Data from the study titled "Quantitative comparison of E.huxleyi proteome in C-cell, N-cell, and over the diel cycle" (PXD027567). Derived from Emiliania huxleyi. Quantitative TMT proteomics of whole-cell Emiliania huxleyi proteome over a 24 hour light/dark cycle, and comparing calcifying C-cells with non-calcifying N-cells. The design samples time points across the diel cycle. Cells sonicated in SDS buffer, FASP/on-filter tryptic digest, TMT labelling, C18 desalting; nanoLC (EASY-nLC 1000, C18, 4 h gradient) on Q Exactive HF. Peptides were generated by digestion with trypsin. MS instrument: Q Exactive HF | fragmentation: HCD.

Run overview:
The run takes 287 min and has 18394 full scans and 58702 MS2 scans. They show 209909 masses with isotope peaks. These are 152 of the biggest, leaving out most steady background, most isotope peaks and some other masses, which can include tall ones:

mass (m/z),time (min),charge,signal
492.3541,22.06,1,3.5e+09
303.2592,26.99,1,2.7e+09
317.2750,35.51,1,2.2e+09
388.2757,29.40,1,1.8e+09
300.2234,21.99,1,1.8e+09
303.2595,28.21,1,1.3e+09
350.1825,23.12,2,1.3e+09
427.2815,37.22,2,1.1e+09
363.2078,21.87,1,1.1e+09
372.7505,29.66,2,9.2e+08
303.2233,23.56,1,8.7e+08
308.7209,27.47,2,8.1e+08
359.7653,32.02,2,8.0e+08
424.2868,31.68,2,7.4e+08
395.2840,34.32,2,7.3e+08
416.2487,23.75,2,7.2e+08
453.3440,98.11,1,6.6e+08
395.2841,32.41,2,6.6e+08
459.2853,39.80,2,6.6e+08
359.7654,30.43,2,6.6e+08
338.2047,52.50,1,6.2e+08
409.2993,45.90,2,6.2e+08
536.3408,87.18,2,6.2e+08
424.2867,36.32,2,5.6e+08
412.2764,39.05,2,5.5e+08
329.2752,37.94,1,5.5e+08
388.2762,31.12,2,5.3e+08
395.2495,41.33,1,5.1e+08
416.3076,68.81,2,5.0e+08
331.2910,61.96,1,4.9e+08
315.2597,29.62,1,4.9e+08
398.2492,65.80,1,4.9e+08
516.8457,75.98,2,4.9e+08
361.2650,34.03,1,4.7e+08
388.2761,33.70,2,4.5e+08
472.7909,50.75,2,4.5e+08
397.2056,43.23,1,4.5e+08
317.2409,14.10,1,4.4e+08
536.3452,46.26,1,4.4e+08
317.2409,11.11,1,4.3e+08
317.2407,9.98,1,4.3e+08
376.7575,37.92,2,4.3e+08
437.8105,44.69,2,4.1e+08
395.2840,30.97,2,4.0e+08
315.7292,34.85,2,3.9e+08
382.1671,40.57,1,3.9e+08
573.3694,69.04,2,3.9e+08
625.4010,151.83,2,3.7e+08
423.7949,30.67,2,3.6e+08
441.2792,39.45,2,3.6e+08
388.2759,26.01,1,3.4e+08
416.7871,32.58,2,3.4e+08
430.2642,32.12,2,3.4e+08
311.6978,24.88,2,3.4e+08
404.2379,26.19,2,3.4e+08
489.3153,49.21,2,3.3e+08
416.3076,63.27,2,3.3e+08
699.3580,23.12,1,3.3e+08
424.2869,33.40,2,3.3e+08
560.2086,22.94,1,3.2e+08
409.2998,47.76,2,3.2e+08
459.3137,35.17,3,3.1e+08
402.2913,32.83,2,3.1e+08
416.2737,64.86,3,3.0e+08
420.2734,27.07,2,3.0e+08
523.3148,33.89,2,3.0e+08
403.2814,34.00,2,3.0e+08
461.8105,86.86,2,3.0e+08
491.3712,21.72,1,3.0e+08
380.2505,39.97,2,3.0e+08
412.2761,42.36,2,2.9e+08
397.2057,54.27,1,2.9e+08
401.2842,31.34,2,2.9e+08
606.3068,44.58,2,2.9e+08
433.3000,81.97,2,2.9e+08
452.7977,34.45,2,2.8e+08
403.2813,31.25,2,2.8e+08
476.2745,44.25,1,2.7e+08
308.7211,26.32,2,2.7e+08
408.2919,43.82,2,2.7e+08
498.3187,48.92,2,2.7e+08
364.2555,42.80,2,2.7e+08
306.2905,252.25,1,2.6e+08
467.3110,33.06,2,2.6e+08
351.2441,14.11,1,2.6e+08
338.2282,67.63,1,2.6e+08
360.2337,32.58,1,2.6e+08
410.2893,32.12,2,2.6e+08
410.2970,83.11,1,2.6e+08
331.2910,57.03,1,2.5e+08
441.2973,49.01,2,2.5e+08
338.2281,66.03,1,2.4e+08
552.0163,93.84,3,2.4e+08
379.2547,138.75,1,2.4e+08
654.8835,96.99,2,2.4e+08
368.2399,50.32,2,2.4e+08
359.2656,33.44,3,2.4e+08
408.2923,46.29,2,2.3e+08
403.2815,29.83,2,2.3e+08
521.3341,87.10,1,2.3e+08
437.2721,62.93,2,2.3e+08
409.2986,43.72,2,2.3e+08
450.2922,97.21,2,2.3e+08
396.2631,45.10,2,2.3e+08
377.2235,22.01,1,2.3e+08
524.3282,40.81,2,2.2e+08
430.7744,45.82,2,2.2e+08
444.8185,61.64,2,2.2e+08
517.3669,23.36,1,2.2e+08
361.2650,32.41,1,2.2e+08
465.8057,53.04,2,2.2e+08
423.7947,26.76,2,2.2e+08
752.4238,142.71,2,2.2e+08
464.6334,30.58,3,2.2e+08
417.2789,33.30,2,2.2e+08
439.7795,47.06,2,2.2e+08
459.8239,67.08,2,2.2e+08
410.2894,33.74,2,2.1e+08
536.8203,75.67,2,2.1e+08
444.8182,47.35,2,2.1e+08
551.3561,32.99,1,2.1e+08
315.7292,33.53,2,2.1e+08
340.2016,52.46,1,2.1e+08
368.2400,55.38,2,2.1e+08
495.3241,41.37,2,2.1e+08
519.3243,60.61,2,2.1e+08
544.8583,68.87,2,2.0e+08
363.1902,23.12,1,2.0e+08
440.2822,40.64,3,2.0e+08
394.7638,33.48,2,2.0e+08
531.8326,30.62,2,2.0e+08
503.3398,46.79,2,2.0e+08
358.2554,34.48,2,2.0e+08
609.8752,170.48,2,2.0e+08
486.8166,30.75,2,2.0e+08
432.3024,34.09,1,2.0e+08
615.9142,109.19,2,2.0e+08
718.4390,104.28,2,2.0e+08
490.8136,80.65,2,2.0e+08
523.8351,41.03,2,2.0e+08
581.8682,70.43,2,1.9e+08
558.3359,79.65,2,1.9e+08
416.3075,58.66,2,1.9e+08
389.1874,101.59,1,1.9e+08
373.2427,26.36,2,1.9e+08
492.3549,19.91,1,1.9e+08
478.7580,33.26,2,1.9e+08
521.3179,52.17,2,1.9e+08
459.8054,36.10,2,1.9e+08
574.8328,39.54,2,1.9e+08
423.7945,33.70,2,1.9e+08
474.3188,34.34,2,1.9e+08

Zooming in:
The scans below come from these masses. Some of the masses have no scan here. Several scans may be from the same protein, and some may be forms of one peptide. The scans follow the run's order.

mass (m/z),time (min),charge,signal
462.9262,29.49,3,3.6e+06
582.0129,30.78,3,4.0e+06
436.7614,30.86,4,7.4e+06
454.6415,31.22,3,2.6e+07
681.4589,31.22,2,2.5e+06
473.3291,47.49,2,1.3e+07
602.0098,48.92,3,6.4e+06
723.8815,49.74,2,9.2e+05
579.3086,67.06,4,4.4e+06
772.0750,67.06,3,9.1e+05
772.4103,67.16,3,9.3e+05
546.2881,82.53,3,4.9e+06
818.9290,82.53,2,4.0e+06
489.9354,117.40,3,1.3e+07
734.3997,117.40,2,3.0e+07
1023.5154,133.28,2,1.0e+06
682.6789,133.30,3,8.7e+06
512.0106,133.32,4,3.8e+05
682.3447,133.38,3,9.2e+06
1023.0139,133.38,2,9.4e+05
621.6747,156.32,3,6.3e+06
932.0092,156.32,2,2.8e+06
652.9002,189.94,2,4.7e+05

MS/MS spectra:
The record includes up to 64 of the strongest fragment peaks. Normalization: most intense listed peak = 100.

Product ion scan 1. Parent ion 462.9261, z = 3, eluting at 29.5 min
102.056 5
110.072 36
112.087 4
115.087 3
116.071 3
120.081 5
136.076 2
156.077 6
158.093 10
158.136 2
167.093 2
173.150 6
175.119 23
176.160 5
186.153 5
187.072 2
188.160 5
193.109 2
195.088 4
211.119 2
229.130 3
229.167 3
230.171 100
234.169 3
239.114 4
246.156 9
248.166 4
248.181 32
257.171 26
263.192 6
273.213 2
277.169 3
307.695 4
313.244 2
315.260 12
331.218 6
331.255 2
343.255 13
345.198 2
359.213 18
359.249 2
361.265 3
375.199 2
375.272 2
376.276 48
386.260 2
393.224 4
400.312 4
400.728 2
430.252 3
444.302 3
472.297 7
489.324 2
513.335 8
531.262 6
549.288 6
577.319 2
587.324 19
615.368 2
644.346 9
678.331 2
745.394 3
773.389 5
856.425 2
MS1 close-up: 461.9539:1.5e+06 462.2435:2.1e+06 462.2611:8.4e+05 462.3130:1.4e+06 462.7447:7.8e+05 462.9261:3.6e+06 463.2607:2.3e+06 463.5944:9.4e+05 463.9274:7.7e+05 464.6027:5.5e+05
Proposed peptide: (tmt)-ELDGETHK(tmt)
Probability correct: 99%
From: Large ribosomal subunit protein uL18 C-terminal eukaryotes domain-containing protein (EMIHUDRAFT_434648, R1D1T8)
Marked peaks:
- 102.056: Imm-E
- 110.072: Imm-H
- 230.171: intact tag
- 257.171: y2^2
- 307.695: y3^2
- 331.218: a1
- 359.213: b1
- 359.249: y1-NH3
- 376.276: y1
- 400.728: y5^2
- 444.302: a2
- 472.297: b2
- 513.335: y2
- 587.324: b3
- 644.346: b4
- 745.394: a5
- 773.389: b5
- 856.425: b6-H2O

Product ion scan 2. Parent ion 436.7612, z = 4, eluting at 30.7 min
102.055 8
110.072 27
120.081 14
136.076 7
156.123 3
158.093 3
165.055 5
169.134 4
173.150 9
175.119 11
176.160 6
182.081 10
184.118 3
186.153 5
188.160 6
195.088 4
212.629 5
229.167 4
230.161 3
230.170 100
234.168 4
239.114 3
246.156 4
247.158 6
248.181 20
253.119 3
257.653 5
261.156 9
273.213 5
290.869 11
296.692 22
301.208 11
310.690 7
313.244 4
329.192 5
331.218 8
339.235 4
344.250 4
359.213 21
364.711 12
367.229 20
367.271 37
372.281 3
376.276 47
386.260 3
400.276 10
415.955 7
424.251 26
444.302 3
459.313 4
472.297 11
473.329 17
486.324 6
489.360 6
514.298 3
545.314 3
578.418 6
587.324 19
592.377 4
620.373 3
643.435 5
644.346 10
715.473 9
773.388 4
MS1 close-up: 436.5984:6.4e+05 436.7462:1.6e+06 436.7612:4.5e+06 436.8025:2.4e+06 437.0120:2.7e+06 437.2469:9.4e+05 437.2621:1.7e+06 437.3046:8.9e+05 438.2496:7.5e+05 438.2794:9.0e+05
Relative to scan 1, this peptide measures about 357.26 Da heavier. The peaks in common include that scan's b1, b2, b3, b4, b5 and y1. Shifted by that mass, divided by the ion's charge: that scan's y3^2 to 486.324 (y4^2 here).
Proposed peptide: (tmt)-ELDGETHK(tmt)K(tmt)
Probability correct: 99%
From: Large ribosomal subunit protein uL18 C-terminal eukaryotes domain-containing protein (EMIHUDRAFT_434648, R1D1T8)
Marked peaks:
- 102.055: Imm-E
- 110.072: Imm-H
- 230.170: intact tag
- 290.869: y3^3
- 331.218: a1
- 359.213: b1
- 367.271: y2^2
- 376.276: y1
- 444.302: a2
- 472.297: b2
- 486.324: y4^2
- 587.324: b3
- 644.346: b4
- 773.388: b5

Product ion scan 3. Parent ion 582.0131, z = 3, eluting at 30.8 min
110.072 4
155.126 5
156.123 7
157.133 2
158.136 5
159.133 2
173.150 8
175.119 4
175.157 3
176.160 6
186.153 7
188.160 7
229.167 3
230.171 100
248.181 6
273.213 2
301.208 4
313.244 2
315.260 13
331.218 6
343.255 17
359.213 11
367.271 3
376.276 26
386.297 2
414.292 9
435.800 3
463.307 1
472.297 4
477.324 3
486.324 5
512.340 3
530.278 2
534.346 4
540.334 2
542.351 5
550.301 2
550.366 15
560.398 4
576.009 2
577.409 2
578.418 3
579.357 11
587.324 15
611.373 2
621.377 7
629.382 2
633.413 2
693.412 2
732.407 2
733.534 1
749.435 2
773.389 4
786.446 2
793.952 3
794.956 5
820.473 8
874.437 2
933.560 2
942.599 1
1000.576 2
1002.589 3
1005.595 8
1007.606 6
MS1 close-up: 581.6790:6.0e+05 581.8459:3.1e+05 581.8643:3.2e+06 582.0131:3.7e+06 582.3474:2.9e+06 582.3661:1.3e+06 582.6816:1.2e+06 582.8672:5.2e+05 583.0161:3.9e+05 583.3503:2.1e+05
Same neutral mass as scan 2, in a different charge state and at about the same time. The peaks in common include scan 2's b1, b2, b3, b5, y1, y2^2 and y4^2.
Proposed peptide: (tmt)-ELDGETHK(tmt)K(tmt)
Probability correct: 99%
From: Large ribosomal subunit protein uL18 C-terminal eukaryotes domain-containing protein (EMIHUDRAFT_434648, R1D1T8)
Marked peaks:
- 110.072: Imm-H
- 230.171: intact tag
- 331.218: a1
- 359.213: b1
- 367.271: y2^2
- 376.276: y1
- 435.800: y3^2
- 472.297: b2
- 477.324: y4-H2O^2
- 486.324: y4^2
- 576.009: p-H2O^3
- 579.357: y6^2
- 587.324: b3
- 693.412: y8^2
- 733.534: y2
- 773.389: b5
- 874.437: b6

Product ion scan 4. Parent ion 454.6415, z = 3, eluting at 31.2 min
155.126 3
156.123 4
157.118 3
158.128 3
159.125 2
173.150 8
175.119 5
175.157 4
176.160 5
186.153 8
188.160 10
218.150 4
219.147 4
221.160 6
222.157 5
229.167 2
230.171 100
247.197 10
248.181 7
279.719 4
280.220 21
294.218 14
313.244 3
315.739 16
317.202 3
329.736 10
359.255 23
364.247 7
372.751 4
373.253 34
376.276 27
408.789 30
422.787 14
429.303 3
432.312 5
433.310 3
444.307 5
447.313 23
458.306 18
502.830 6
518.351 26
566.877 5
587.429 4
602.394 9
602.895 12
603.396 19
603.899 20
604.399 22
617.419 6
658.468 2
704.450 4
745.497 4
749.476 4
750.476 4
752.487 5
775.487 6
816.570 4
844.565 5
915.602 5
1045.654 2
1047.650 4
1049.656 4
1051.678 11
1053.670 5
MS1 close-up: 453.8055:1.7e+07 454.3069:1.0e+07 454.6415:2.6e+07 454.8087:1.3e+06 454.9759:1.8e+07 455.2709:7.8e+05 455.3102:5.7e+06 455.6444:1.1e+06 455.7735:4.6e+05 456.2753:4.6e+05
Proposed peptide: (tmt)-K(tmt)ASVAAK(tmt)
Probability correct: 99%
From: Large ribosomal subunit protein uL18 C-terminal eukaryotes domain-containing protein (EMIHUDRAFT_434648, R1D1T8)
Marked peaks:
- 230.171: intact tag
- 294.218: b1^2
- 329.736: b2^2
- 364.247: b3-H2O^2
- 373.253: b3^2
- 376.276: y1
- 422.787: b4^2
- 429.303: y2-H2O
- 447.313: y2
- 458.306: b5^2
- 518.351: y3
- 587.429: b1
- 617.419: y4
- 658.468: b2
- 704.450: y5
- 745.497: b3
- 775.487: y6
- 816.570: a4
- 844.565: b4
- 915.602: b5

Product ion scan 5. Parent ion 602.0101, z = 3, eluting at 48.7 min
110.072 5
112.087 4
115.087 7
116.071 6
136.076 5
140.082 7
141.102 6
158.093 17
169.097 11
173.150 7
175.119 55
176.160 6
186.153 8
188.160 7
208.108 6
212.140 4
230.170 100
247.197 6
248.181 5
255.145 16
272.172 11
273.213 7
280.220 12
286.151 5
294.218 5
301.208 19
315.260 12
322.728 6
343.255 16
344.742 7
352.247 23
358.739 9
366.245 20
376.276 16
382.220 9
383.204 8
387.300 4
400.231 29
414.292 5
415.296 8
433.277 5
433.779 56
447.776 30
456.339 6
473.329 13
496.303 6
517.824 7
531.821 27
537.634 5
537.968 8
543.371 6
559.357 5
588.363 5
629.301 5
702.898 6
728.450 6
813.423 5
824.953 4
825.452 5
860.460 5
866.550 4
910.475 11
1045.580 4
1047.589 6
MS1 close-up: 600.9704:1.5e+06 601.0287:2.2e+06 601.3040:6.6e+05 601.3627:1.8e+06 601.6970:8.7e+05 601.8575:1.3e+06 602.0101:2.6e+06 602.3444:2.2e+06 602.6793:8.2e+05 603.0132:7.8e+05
Proposed peptide: (tmt)-K(tmt)GSYPAINDQPR
Probability correct: 99%
From: Large ribosomal subunit protein uL18 C-terminal eukaryotes domain-containing protein (EMIHUDRAFT_434648, R1D1T8)
Marked peaks:
- 112.087: Imm-R-NH3
- 136.076: Imm-Y
- 158.093: y1-NH3
- 175.119: y1
- 230.170: intact tag
- 255.145: y2-NH3
- 272.172: y2
- 294.218: b1^2
- 322.728: b2^2
- 366.245: b3^2
- 382.220: y3-H2O
- 383.204: y3-NH3
- 400.231: y3
- 447.776: b4^2
- 496.303: b5^2
- 531.821: b6^2
- 588.363: b7^2
- 629.301: y5
- 702.898: b9^2
- 813.423: y7
- 910.475: y8

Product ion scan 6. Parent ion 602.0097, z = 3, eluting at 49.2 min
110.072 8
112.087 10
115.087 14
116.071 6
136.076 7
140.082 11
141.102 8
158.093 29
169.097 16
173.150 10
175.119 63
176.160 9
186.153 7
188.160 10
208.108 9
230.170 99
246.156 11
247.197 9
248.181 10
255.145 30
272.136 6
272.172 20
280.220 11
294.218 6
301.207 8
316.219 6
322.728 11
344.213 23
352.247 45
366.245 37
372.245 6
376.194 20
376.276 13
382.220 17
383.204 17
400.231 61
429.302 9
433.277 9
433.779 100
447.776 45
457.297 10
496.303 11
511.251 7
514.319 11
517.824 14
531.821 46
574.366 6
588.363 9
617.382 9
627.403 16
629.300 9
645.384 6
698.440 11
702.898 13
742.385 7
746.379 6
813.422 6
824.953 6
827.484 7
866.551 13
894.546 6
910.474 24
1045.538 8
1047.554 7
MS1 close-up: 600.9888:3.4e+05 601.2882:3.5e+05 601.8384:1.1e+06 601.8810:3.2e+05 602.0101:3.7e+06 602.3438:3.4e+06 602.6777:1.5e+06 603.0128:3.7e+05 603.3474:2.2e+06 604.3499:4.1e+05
The same precursor as scan 5. Recurring here: scan 5's b7^2, b9^2, y1, y2, y3, y5, y7 and y8.
Proposed peptide: (tmt)-K(tmt)GSYPAINDQPR
Probability correct: 99%
From: Large ribosomal subunit protein uL18 C-terminal eukaryotes domain-containing protein (EMIHUDRAFT_434648, R1D1T8)
Marked peaks:
- 112.087: Imm-R-NH3
- 136.076: Imm-Y
- 141.102: internal-PA-CO
- 158.093: y1-NH3
- 169.097: internal-PA
- 175.119: y1
- 230.170: intact tag
- 255.145: y2-NH3
- 272.172: y2
- 294.218: b1^2
- 322.728: b2^2
- 366.245: b3^2
- 382.220: y3-H2O
- 383.204: y3-NH3
- 400.231: y3
- 447.776: b4^2
- 496.303: b5^2
- 511.251: internal-PAIND
- 531.821: b6^2
- 588.363: b7^2
- 629.300: y5
- 645.384: b8^2
- 702.898: b9^2
- 742.385: y6
- 813.422: y7
- 866.551: a4
- 894.546: b4
- 910.474: y8
Looks chimeric with: (tmt)-NLGLAESGGR (2+), giving y4 376.194, b2 457.297, b3 514.319, b4 627.403, b5 698.440, y8 746.379, b6 827.484

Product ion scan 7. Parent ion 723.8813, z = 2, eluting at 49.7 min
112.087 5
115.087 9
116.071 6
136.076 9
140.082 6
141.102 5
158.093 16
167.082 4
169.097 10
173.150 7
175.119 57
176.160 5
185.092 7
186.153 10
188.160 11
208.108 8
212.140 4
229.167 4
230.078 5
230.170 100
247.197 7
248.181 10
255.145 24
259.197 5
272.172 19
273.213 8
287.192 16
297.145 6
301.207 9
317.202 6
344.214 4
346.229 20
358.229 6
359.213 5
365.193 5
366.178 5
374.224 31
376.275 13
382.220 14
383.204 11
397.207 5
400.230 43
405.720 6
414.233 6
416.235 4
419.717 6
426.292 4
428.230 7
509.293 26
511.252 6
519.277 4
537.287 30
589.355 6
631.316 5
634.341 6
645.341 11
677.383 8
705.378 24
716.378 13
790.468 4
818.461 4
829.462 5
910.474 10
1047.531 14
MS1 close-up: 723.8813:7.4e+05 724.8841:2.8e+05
Relative to scan 6, this peptide measures about 357.26 Da lighter. Recurring here: that scan's y1, y2, y3 and y8. Shifted by that mass: that scan's b4 to 537.287 (b3 here).
Proposed peptide: (tmt)-GSYPAINDQPR
Probability correct: 99%
From: Large ribosomal subunit protein uL18 C-terminal eukaryotes domain-containing protein (EMIHUDRAFT_434648, R1D1T8)
Marked peaks:
- 112.087: Imm-R-NH3
- 136.076: Imm-Y
- 141.102: internal-PA-CO
- 158.093: y1-NH3
- 169.097: internal-PA
- 175.119: y1
- 230.078: internal-ND
- 230.170: intact tag
- 255.145: y2-NH3
- 259.197: a1
- 272.172: y2
- 287.192: b1
- 346.229: a2
- 374.224: b2
- 382.220: y3-H2O
- 383.204: y3-NH3
- 400.230: y3
- 509.293: a3
- 511.252: internal-PAIND
- 519.277: b3-H2O
- 537.287: b3
- 634.341: b4
- 677.383: a5
- 705.378: b5
- 790.468: a6
- 818.461: b6
- 910.474: y8
- 1047.531: b8

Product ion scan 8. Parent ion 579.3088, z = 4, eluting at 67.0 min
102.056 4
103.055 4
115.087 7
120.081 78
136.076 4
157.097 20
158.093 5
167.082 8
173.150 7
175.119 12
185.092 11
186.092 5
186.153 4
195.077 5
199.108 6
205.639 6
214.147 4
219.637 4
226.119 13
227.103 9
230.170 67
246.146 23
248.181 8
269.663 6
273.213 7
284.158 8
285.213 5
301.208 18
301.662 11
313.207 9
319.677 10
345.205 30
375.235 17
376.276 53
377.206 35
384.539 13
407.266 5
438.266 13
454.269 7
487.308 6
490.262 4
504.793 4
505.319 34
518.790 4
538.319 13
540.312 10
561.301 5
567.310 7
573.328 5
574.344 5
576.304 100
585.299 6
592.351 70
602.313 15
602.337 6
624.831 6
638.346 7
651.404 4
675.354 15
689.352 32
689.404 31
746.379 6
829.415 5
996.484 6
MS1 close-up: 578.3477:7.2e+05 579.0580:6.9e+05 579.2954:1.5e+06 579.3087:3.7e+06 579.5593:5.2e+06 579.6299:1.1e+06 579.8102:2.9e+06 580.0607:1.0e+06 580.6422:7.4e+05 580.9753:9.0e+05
Proposed peptide: (tmt)-AHEAIREDPEFTPSEK(tmt)
Probability correct: 99%
From: Large ribosomal subunit protein uL18 C-terminal eukaryotes domain-containing protein (EMIHUDRAFT_434648, R1D1T8)
Marked peaks:
- 102.056: Imm-E
- 120.081: Imm-F
- 157.097: internal-PS-CO
- 167.082: internal-PS-H2O
- 185.092: internal-PS
- 199.108: internal-TP
- 219.637: b2^2
- 227.103: internal-PE
- 230.170: intact tag
- 273.213: a1
- 284.158: b3^2
- 301.208: b1
- 319.677: b4^2
- 345.205: y4^2
- 376.276: y1
- 384.539: b8^3
- 438.266: b2
- 454.269: b6^2
- 487.308: y2-H2O
- 505.319: y2
- 518.790: b7^2
- 567.310: b3
- 574.344: y3-H2O
- 576.304: b8^2
- 592.351: y3
- 624.831: b9^2
- 638.346: b4
- 689.352: b10^2
- 689.404: y4

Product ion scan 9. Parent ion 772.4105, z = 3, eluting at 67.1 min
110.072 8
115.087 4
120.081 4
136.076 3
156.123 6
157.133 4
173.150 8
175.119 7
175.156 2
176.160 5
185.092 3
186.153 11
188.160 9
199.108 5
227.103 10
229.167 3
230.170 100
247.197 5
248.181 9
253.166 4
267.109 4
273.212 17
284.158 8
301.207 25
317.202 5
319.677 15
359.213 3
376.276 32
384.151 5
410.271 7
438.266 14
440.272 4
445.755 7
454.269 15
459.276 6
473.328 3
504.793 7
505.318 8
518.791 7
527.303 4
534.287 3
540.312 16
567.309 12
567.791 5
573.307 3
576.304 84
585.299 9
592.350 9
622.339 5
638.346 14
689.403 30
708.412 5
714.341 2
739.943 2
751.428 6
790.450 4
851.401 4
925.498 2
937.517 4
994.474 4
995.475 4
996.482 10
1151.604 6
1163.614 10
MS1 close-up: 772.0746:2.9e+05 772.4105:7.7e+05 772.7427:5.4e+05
Proposed peptide: (tmt)-AHEAIREDPEFTPSEK(tmt) at M+1
Probability correct: 99%
From: Large ribosomal subunit protein uL18 C-terminal eukaryotes domain-containing protein (EMIHUDRAFT_434648, R1D1T8)
Marked peaks:
- 110.072: Imm-H
- 120.081: Imm-F
- 185.092: internal-PS
- 199.108: internal-TP
- 227.103: internal-PE
- 230.170: intact tag
- 253.166: y2^2
- 267.109: internal-HE
- 273.212: a1
- 284.158: b3^2
- 301.207: b1
- 319.677: b4^2
- 376.276: y1
- 410.271: a2
- 438.266: b2
- 445.755: b6-NH3^2
- 454.269: b6^2
- 505.318: y2
- 518.791: b7^2
- 567.309: b3
- 567.791: b8-NH3^2
- 573.307: y8-H2O^2
- 576.304: b8^2
- 592.350: y3
- 638.346: b4
- 689.403: y4
- 751.428: b5
- 790.450: y5
- 937.517: y6
- 1151.604: b8
- 1163.614: y8

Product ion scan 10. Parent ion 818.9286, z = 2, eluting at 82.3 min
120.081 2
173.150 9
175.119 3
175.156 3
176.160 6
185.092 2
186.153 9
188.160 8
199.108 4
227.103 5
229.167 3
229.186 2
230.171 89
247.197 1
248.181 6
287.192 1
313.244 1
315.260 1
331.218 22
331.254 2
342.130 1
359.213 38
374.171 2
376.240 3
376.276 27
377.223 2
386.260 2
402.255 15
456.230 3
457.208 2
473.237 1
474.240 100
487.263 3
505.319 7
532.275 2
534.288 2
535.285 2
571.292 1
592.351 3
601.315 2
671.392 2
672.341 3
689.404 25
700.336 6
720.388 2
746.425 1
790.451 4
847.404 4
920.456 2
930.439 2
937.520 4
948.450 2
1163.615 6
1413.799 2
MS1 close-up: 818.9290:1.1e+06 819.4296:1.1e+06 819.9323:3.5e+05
Compared with scan 8, the neutral mass is about 677.36 Da lighter. Recurring here: scan 8's y1, y2, y3 and y4.
Proposed peptide: (tmt)-EDPEFTPSEK(tmt)
Probability correct: 99%
From: Large ribosomal subunit protein uL18 C-terminal eukaryotes domain-containing protein (EMIHUDRAFT_434648, R1D1T8)
Marked peaks:
- 120.081: Imm-F
- 185.092: internal-PS
- 199.108: internal-TP
- 227.103: internal-PE
- 230.171: intact tag
- 331.218: a1
- 342.130: internal-DPE
- 359.213: b1
- 374.171: internal-PEF
- 376.276: y1
- 456.230: b2-H2O
- 474.240: b2
- 505.319: y2
- 571.292: b3
- 592.351: y3
- 671.392: y4-H2O
- 672.341: a4
- 689.404: y4
- 700.336: b4
- 790.451: y5
- 847.404: b5
- 920.456: a6
- 930.439: b6-H2O
- 937.520: y6
- 948.450: b6
- 1163.615: y8

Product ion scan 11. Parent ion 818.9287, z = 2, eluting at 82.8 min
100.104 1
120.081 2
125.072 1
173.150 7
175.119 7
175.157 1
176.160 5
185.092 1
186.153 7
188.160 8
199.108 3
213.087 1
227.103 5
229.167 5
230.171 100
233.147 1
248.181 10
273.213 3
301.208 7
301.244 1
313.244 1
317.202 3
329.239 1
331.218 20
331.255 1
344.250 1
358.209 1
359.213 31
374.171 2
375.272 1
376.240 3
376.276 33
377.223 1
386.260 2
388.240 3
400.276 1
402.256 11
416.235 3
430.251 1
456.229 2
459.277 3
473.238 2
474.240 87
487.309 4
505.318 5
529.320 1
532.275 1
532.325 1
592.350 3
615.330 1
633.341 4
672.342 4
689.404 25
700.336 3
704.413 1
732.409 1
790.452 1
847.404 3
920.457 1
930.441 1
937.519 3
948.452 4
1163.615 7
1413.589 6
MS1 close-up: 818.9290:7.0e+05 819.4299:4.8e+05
The same precursor as scan 10. Recurring here: scan 10's b6, y1, y2, y3, y4, y5, y6 and y8.
Proposed peptide: (tmt)-EDPEFTPSEK(tmt)
Probability correct: 99%
From: Large ribosomal subunit protein uL18 C-terminal eukaryotes domain-containing protein (EMIHUDRAFT_434648, R1D1T8)
Marked peaks:
- 120.081: Imm-F
- 185.092: internal-PS
- 199.108: internal-TP
- 213.087: internal-DP
- 227.103: internal-PE
- 230.171: intact tag
- 331.218: a1
- 359.213: b1
- 374.171: internal-PEF
- 376.276: y1
- 456.229: b2-H2O
- 474.240: b2
- 487.309: y2-H2O
- 505.318: y2
- 592.350: y3
- 672.342: a4
- 689.404: y4
- 700.336: b4
- 790.452: y5
- 847.404: b5
- 920.457: a6
- 930.441: b6-H2O
- 937.519: y6
- 948.452: b6
- 1163.615: y8

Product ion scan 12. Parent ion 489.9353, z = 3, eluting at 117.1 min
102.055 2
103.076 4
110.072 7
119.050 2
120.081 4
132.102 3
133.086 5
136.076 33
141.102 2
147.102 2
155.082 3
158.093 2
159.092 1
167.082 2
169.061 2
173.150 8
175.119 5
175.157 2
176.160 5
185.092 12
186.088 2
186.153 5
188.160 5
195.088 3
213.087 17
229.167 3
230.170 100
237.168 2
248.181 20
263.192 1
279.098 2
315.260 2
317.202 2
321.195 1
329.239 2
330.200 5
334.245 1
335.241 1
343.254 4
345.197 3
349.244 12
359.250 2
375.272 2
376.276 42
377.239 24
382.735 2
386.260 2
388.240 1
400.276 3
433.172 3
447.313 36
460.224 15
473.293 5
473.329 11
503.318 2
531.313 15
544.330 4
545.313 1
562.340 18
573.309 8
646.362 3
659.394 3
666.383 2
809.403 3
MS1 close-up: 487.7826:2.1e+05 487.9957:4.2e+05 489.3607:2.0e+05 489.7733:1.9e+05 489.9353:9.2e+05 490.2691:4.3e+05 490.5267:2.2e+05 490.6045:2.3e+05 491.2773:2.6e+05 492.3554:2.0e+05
Proposed peptide: (tmt)-FPGYDPDAK(tmt)
Probability correct: 99%
From: Large ribosomal subunit protein uL18 C-terminal eukaryotes domain-containing protein (EMIHUDRAFT_434648, R1D1T8)
Marked peaks:
- 120.081: Imm-F
- 136.076: Imm-Y
- 155.082: internal-PG
- 185.092: internal-DP-CO
- 213.087: internal-DP
- 230.170: intact tag
- 279.098: internal-YD
- 321.195: y4-H2O^2
- 330.200: y4^2
- 349.244: a1
- 359.250: y1-NH3
- 376.276: y1
- 377.239: b1
- 433.172: internal-PGYD
- 447.313: y2
- 503.318: a3
- 531.313: b3
- 544.330: y3-H2O
- 545.313: y3-NH3
- 562.340: y3
- 659.394: y4
- 809.403: b5

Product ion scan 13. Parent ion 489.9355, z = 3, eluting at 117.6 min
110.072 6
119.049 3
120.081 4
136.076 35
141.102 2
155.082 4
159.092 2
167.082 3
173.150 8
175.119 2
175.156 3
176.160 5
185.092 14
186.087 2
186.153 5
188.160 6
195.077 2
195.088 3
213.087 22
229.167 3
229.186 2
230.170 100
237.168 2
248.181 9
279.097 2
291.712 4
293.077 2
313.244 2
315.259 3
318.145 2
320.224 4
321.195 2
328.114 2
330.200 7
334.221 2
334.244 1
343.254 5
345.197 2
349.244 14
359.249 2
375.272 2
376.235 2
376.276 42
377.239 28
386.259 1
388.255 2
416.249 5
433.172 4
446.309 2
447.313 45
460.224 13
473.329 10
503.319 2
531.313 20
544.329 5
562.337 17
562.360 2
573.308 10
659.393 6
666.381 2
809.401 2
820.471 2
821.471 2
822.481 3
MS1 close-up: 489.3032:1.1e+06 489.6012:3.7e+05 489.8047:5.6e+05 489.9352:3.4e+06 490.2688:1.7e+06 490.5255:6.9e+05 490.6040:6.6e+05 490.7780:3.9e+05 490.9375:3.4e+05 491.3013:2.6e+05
Same precursor as scan 12. Shared peaks include that scan's b1, b3, b5, y1, y2, y3, y4 and y4^2.
Proposed peptide: (tmt)-FPGYDPDAK(tmt)
Probability correct: 99%
From: Large ribosomal subunit protein uL18 C-terminal eukaryotes domain-containing protein (EMIHUDRAFT_434648, R1D1T8)
Marked peaks:
- 120.081: Imm-F
- 136.076: Imm-Y
- 155.082: internal-PG
- 185.092: internal-DP-CO
- 213.087: internal-DP
- 230.170: intact tag
- 279.097: internal-YD
- 318.145: internal-PGY
- 321.195: y4-H2O^2
- 328.114: internal-DPD
- 330.200: y4^2
- 349.244: a1
- 359.249: y1-NH3
- 376.276: y1
- 377.239: b1
- 433.172: internal-PGYD
- 447.313: y2
- 503.319: a3
- 531.313: b3
- 544.329: y3-H2O
- 562.337: y3
- 659.393: y4
- 809.401: b5

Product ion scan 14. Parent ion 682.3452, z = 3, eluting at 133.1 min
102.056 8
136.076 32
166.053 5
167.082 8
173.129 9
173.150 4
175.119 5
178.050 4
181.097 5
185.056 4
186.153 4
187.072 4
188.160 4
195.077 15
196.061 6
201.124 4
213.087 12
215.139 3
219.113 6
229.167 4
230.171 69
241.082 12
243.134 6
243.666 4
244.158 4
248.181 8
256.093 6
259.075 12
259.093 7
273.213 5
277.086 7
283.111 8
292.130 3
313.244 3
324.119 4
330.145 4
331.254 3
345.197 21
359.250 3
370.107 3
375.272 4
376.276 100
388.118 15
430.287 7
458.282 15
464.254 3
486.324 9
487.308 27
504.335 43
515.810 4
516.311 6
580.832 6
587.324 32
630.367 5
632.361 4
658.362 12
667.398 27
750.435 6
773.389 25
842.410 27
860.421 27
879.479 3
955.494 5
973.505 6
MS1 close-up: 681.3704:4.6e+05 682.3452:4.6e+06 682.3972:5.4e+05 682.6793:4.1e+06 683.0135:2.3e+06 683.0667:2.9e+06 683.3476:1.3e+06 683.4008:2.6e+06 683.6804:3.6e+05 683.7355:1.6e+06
Proposed peptide: (tmt)-DIEADSLEEM(ox)YQK(tmt)
Probability correct: 99%
From: Large ribosomal subunit protein uL18 C-terminal eukaryotes domain-containing protein (EMIHUDRAFT_434648, R1D1T8)
Marked peaks:
- 102.056: Imm-E
- 136.076: Imm-Y
- 173.129: internal-SL-CO
- 187.072: internal-AD
- 201.124: internal-SL
- 215.139: internal-IE-CO
- 230.171: intact tag
- 241.082: internal-EE-H2O
- 243.134: internal-IE
- 244.158: y2-NH3^2
- 259.075: internal-EM(ox)-H2O
- 259.093: internal-EE
- 277.086: internal-EM(ox)
- 292.130: internal-YQ
- 345.197: b1
- 359.250: y1-NH3
- 376.276: y1
- 430.287: a2
- 458.282: b2
- 486.324: y2-H2O
- 487.308: y2-NH3
- 504.335: y2
- 587.324: b3
- 630.367: a4
- 658.362: b4
- 667.398: y3
- 750.435: y4-CH4SO
- 773.389: b5
- 842.410: b6-H2O
- 860.421: b6
- 879.479: y5-CH4SO
- 955.494: b7-H2O
- 973.505: b7

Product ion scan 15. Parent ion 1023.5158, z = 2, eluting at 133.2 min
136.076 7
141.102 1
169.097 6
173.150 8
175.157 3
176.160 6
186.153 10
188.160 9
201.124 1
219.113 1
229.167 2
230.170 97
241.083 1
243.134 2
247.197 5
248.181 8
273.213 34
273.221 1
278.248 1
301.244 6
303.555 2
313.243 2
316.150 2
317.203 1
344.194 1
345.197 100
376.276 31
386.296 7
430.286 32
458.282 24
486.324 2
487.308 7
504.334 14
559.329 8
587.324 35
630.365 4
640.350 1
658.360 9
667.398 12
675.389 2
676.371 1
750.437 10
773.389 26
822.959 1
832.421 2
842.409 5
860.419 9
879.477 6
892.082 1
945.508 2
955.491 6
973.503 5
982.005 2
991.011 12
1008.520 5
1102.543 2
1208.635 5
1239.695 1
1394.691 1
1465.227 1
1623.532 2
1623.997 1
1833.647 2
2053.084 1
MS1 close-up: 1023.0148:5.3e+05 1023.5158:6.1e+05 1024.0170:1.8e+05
Proposed peptide: (tmt)-DIEADSLEEM(ox)YQK(tmt) at M+1
Probability correct: 99%
From: Large ribosomal subunit protein uL18 C-terminal eukaryotes domain-containing protein (EMIHUDRAFT_434648, R1D1T8)
Marked peaks:
- 136.076: Imm-Y
- 201.124: internal-SL
- 230.170: intact tag
- 243.134: internal-IE
- 316.150: internal-DSL
- 317.203: a1
- 345.197: b1
- 376.276: y1
- 430.286: a2
- 458.282: b2
- 486.324: y2-H2O
- 487.308: y2-NH3
- 504.334: y2
- 559.329: a3
- 587.324: b3
- 630.365: a4
- 640.350: b4-H2O
- 658.360: b4
- 667.398: y3
- 750.437: y4-CH4SO
- 773.389: b5
- 832.421: a6
- 842.409: b6-H2O
- 860.419: b6
- 879.477: y5-CH4SO
- 945.508: a7
- 955.491: b7-H2O
- 973.503: b7
- 991.011: p-CH4SO^2
- 1008.520: y6-CH4SO
- 1102.543: b8
- 1208.635: y8-CH4SO
- 1394.691: y10-CH4SO

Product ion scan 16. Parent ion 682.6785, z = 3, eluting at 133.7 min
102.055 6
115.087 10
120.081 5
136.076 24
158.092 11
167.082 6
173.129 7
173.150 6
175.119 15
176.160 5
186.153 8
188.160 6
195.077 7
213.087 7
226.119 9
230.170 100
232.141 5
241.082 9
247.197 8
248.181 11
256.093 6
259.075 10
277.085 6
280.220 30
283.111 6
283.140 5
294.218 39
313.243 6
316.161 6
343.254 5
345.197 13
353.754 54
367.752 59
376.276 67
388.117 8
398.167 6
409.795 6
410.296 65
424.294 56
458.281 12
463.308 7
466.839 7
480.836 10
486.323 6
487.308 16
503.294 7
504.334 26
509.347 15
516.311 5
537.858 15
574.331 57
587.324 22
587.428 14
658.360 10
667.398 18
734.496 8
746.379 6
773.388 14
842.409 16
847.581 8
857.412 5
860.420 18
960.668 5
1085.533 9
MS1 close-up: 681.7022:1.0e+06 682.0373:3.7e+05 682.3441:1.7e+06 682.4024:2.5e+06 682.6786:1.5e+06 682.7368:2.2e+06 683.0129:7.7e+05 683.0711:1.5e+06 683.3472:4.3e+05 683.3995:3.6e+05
Proposed peptide: (tmt)-DIEADSLEEM(ox)YQK(tmt) at M+1
Probability correct: 99%
From: Large ribosomal subunit protein uL18 C-terminal eukaryotes domain-containing protein (EMIHUDRAFT_434648, R1D1T8)
Marked peaks:
- 102.055: Imm-E
- 136.076: Imm-Y
- 230.170: intact tag
- 345.197: b1
- 376.276: y1
- 458.281: b2
- 486.323: y2-H2O
- 487.308: y2-NH3
- 504.334: y2
- 587.324: b3
- 658.360: b4
- 667.398: y3
- 773.388: b5
- 842.409: b6-H2O
- 860.420: b6

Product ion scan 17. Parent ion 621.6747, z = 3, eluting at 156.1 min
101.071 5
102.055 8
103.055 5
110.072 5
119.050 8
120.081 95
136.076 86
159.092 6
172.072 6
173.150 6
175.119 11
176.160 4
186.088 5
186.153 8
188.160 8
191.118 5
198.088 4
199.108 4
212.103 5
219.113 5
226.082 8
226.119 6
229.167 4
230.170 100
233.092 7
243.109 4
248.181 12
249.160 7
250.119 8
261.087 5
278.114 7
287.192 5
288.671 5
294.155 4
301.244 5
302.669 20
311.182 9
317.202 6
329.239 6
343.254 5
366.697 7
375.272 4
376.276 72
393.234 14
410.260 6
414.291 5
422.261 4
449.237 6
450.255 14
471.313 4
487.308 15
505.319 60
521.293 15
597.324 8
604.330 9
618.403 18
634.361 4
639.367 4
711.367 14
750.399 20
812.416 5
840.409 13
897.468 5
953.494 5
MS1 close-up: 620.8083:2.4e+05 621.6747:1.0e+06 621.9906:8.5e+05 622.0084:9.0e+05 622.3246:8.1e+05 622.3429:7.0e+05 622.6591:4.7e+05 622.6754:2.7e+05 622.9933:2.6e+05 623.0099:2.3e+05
Proposed peptide: (tmt)-YQTQFANYIEK(tmt)
Probability correct: 99%
From: Large ribosomal subunit protein uL18 C-terminal eukaryotes domain-containing protein (EMIHUDRAFT_434648, R1D1T8)
Marked peaks:
- 101.071: Imm-Q
- 102.055: Imm-E
- 120.081: Imm-F
- 136.076: Imm-Y
- 186.088: internal-AN
- 191.118: internal-FA-CO
- 219.113: internal-FA
- 230.170: intact tag
- 250.119: internal-NY-CO
- 278.114: internal-NY
- 376.276: y1
- 393.234: b1
- 487.308: y2-H2O
- 505.319: y2
- 521.293: b2
- 604.330: b3-H2O
- 618.403: y3
- 750.399: b4
- 897.468: b5

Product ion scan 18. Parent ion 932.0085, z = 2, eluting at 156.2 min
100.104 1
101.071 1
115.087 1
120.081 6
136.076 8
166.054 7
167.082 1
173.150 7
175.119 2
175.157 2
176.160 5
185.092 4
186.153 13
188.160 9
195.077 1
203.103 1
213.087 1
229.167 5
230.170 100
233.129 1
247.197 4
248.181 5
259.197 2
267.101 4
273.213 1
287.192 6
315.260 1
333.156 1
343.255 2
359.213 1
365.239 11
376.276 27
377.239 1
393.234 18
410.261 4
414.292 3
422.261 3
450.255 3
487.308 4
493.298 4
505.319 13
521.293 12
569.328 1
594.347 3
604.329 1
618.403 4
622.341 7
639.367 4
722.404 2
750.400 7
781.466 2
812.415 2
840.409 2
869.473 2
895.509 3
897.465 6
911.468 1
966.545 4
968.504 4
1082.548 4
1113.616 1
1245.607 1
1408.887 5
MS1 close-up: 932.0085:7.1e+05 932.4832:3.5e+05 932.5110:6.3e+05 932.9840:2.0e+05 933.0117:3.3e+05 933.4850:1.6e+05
The same neutral mass as scan 17, at another charge and at about the same time. Recurring here: that scan's b1, b2, b4, b5, y1, y2 and y3.
Proposed peptide: (tmt)-YQTQFANYIEK(tmt)
Probability correct: 99%
From: Large ribosomal subunit protein uL18 C-terminal eukaryotes domain-containing protein (EMIHUDRAFT_434648, R1D1T8)
Marked peaks:
- 101.071: Imm-Q
- 120.081: Imm-F
- 136.076: Imm-Y
- 230.170: intact tag
- 333.156: internal-FAN
- 365.239: a1
- 376.276: y1
- 393.234: b1
- 487.308: y2-H2O
- 493.298: a2
- 505.319: y2
- 521.293: b2
- 594.347: a3
- 604.329: b3-H2O
- 618.403: y3
- 622.341: b3
- 722.404: a4
- 750.400: b4
- 781.466: y4
- 869.473: a5
- 895.509: y5
- 897.465: b5
- 966.545: y6
- 968.504: b6
- 1082.548: b7
- 1113.616: y7
- 1245.607: b8

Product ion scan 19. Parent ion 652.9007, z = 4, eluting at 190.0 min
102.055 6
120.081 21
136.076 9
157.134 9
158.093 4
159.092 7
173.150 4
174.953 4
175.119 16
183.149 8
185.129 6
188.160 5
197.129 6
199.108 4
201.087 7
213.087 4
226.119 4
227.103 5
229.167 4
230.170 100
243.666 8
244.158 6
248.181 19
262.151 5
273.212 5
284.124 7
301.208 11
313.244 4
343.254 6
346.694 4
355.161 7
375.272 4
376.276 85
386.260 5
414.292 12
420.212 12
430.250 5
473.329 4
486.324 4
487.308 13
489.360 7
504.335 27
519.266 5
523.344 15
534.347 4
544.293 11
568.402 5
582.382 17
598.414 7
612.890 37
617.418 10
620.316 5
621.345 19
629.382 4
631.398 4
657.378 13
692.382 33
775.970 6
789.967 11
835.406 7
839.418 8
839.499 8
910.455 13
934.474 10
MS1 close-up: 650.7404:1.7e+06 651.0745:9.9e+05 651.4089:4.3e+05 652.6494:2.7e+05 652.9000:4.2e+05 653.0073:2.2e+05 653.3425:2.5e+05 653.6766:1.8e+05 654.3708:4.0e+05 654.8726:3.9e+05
Proposed peptide: no reliable match

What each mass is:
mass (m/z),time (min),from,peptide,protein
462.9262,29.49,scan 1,(tmt)-ELDGETHK(tmt),Large ribosomal subunit protein uL18 C-terminal eukaryotes domain-containing protein (R1D1T8)
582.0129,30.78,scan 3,(tmt)-ELDGETHK(tmt)K(tmt),Large ribosomal subunit protein uL18 C-terminal eukaryotes domain-containing protein (R1D1T8)
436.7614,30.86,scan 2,(tmt)-ELDGETHK(tmt)K(tmt),Large ribosomal subunit protein uL18 C-terminal eukaryotes domain-containing protein (R1D1T8)
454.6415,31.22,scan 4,(tmt)-K(tmt)ASVAAK(tmt),Large ribosomal subunit protein uL18 C-terminal eukaryotes domain-containing protein (R1D1T8)
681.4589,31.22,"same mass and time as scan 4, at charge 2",(tmt)-K(tmt)ASVAAK(tmt),Large ribosomal subunit protein uL18 C-terminal eukaryotes domain-containing protein (R1D1T8)
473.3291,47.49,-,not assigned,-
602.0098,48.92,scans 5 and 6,(tmt)-K(tmt)GSYPAINDQPR,Large ribosomal subunit protein uL18 C-terminal eukaryotes domain-containing protein (R1D1T8)
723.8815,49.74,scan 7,(tmt)-GSYPAINDQPR,Large ribosomal subunit protein uL18 C-terminal eukaryotes domain-containing protein (R1D1T8)
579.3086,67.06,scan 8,(tmt)-AHEAIREDPEFTPSEK(tmt),Large ribosomal subunit protein uL18 C-terminal eukaryotes domain-containing protein (R1D1T8)
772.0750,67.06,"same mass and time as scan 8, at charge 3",(tmt)-AHEAIREDPEFTPSEK(tmt),Large ribosomal subunit protein uL18 C-terminal eukaryotes domain-containing protein (R1D1T8)
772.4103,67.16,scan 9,(tmt)-AHEAIREDPEFTPSEK(tmt) at M+1,Large ribosomal subunit protein uL18 C-terminal eukaryotes domain-containing protein (R1D1T8)
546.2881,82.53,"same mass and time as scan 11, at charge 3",(tmt)-EDPEFTPSEK(tmt),Large ribosomal subunit protein uL18 C-terminal eukaryotes domain-containing protein (R1D1T8)
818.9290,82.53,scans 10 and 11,(tmt)-EDPEFTPSEK(tmt),Large ribosomal subunit protein uL18 C-terminal eukaryotes domain-containing protein (R1D1T8)
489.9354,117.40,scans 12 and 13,(tmt)-FPGYDPDAK(tmt),Large ribosomal subunit protein uL18 C-terminal eukaryotes domain-containing protein (R1D1T8)
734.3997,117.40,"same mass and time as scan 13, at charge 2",(tmt)-FPGYDPDAK(tmt),Large ribosomal subunit protein uL18 C-terminal eukaryotes domain-containing protein (R1D1T8)
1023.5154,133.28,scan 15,(tmt)-DIEADSLEEM(ox)YQK(tmt) at M+1,Large ribosomal subunit protein uL18 C-terminal eukaryotes domain-containing protein (R1D1T8)
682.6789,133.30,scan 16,(tmt)-DIEADSLEEM(ox)YQK(tmt) at M+1,Large ribosomal subunit protein uL18 C-terminal eukaryotes domain-containing protein (R1D1T8)
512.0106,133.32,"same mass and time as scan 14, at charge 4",(tmt)-DIEADSLEEM(ox)YQK(tmt),Large ribosomal subunit protein uL18 C-terminal eukaryotes domain-containing protein (R1D1T8)
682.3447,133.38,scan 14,(tmt)-DIEADSLEEM(ox)YQK(tmt),Large ribosomal subunit protein uL18 C-terminal eukaryotes domain-containing protein (R1D1T8)
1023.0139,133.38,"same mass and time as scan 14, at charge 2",(tmt)-DIEADSLEEM(ox)YQK(tmt),Large ribosomal subunit protein uL18 C-terminal eukaryotes domain-containing protein (R1D1T8)
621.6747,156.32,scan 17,(tmt)-YQTQFANYIEK(tmt),Large ribosomal subunit protein uL18 C-terminal eukaryotes domain-containing protein (R1D1T8)
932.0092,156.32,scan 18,(tmt)-YQTQFANYIEK(tmt),Large ribosomal subunit protein uL18 C-terminal eukaryotes domain-containing protein (R1D1T8)
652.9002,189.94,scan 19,not assigned,-

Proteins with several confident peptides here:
- Scans 1, 2, 3, 4, 5, 6, 7, 8, 9, 10, 11, 12, 13, 14, 15, 16, 17 and 18: 10 peptides of Large ribosomal subunit protein uL18 C-terminal eukaryotes domain-containing protein (EMIHUDRAFT_434648, R1D1T8). These scans cover residues 179-196, 218-269 and 276-282 of its 304 residues.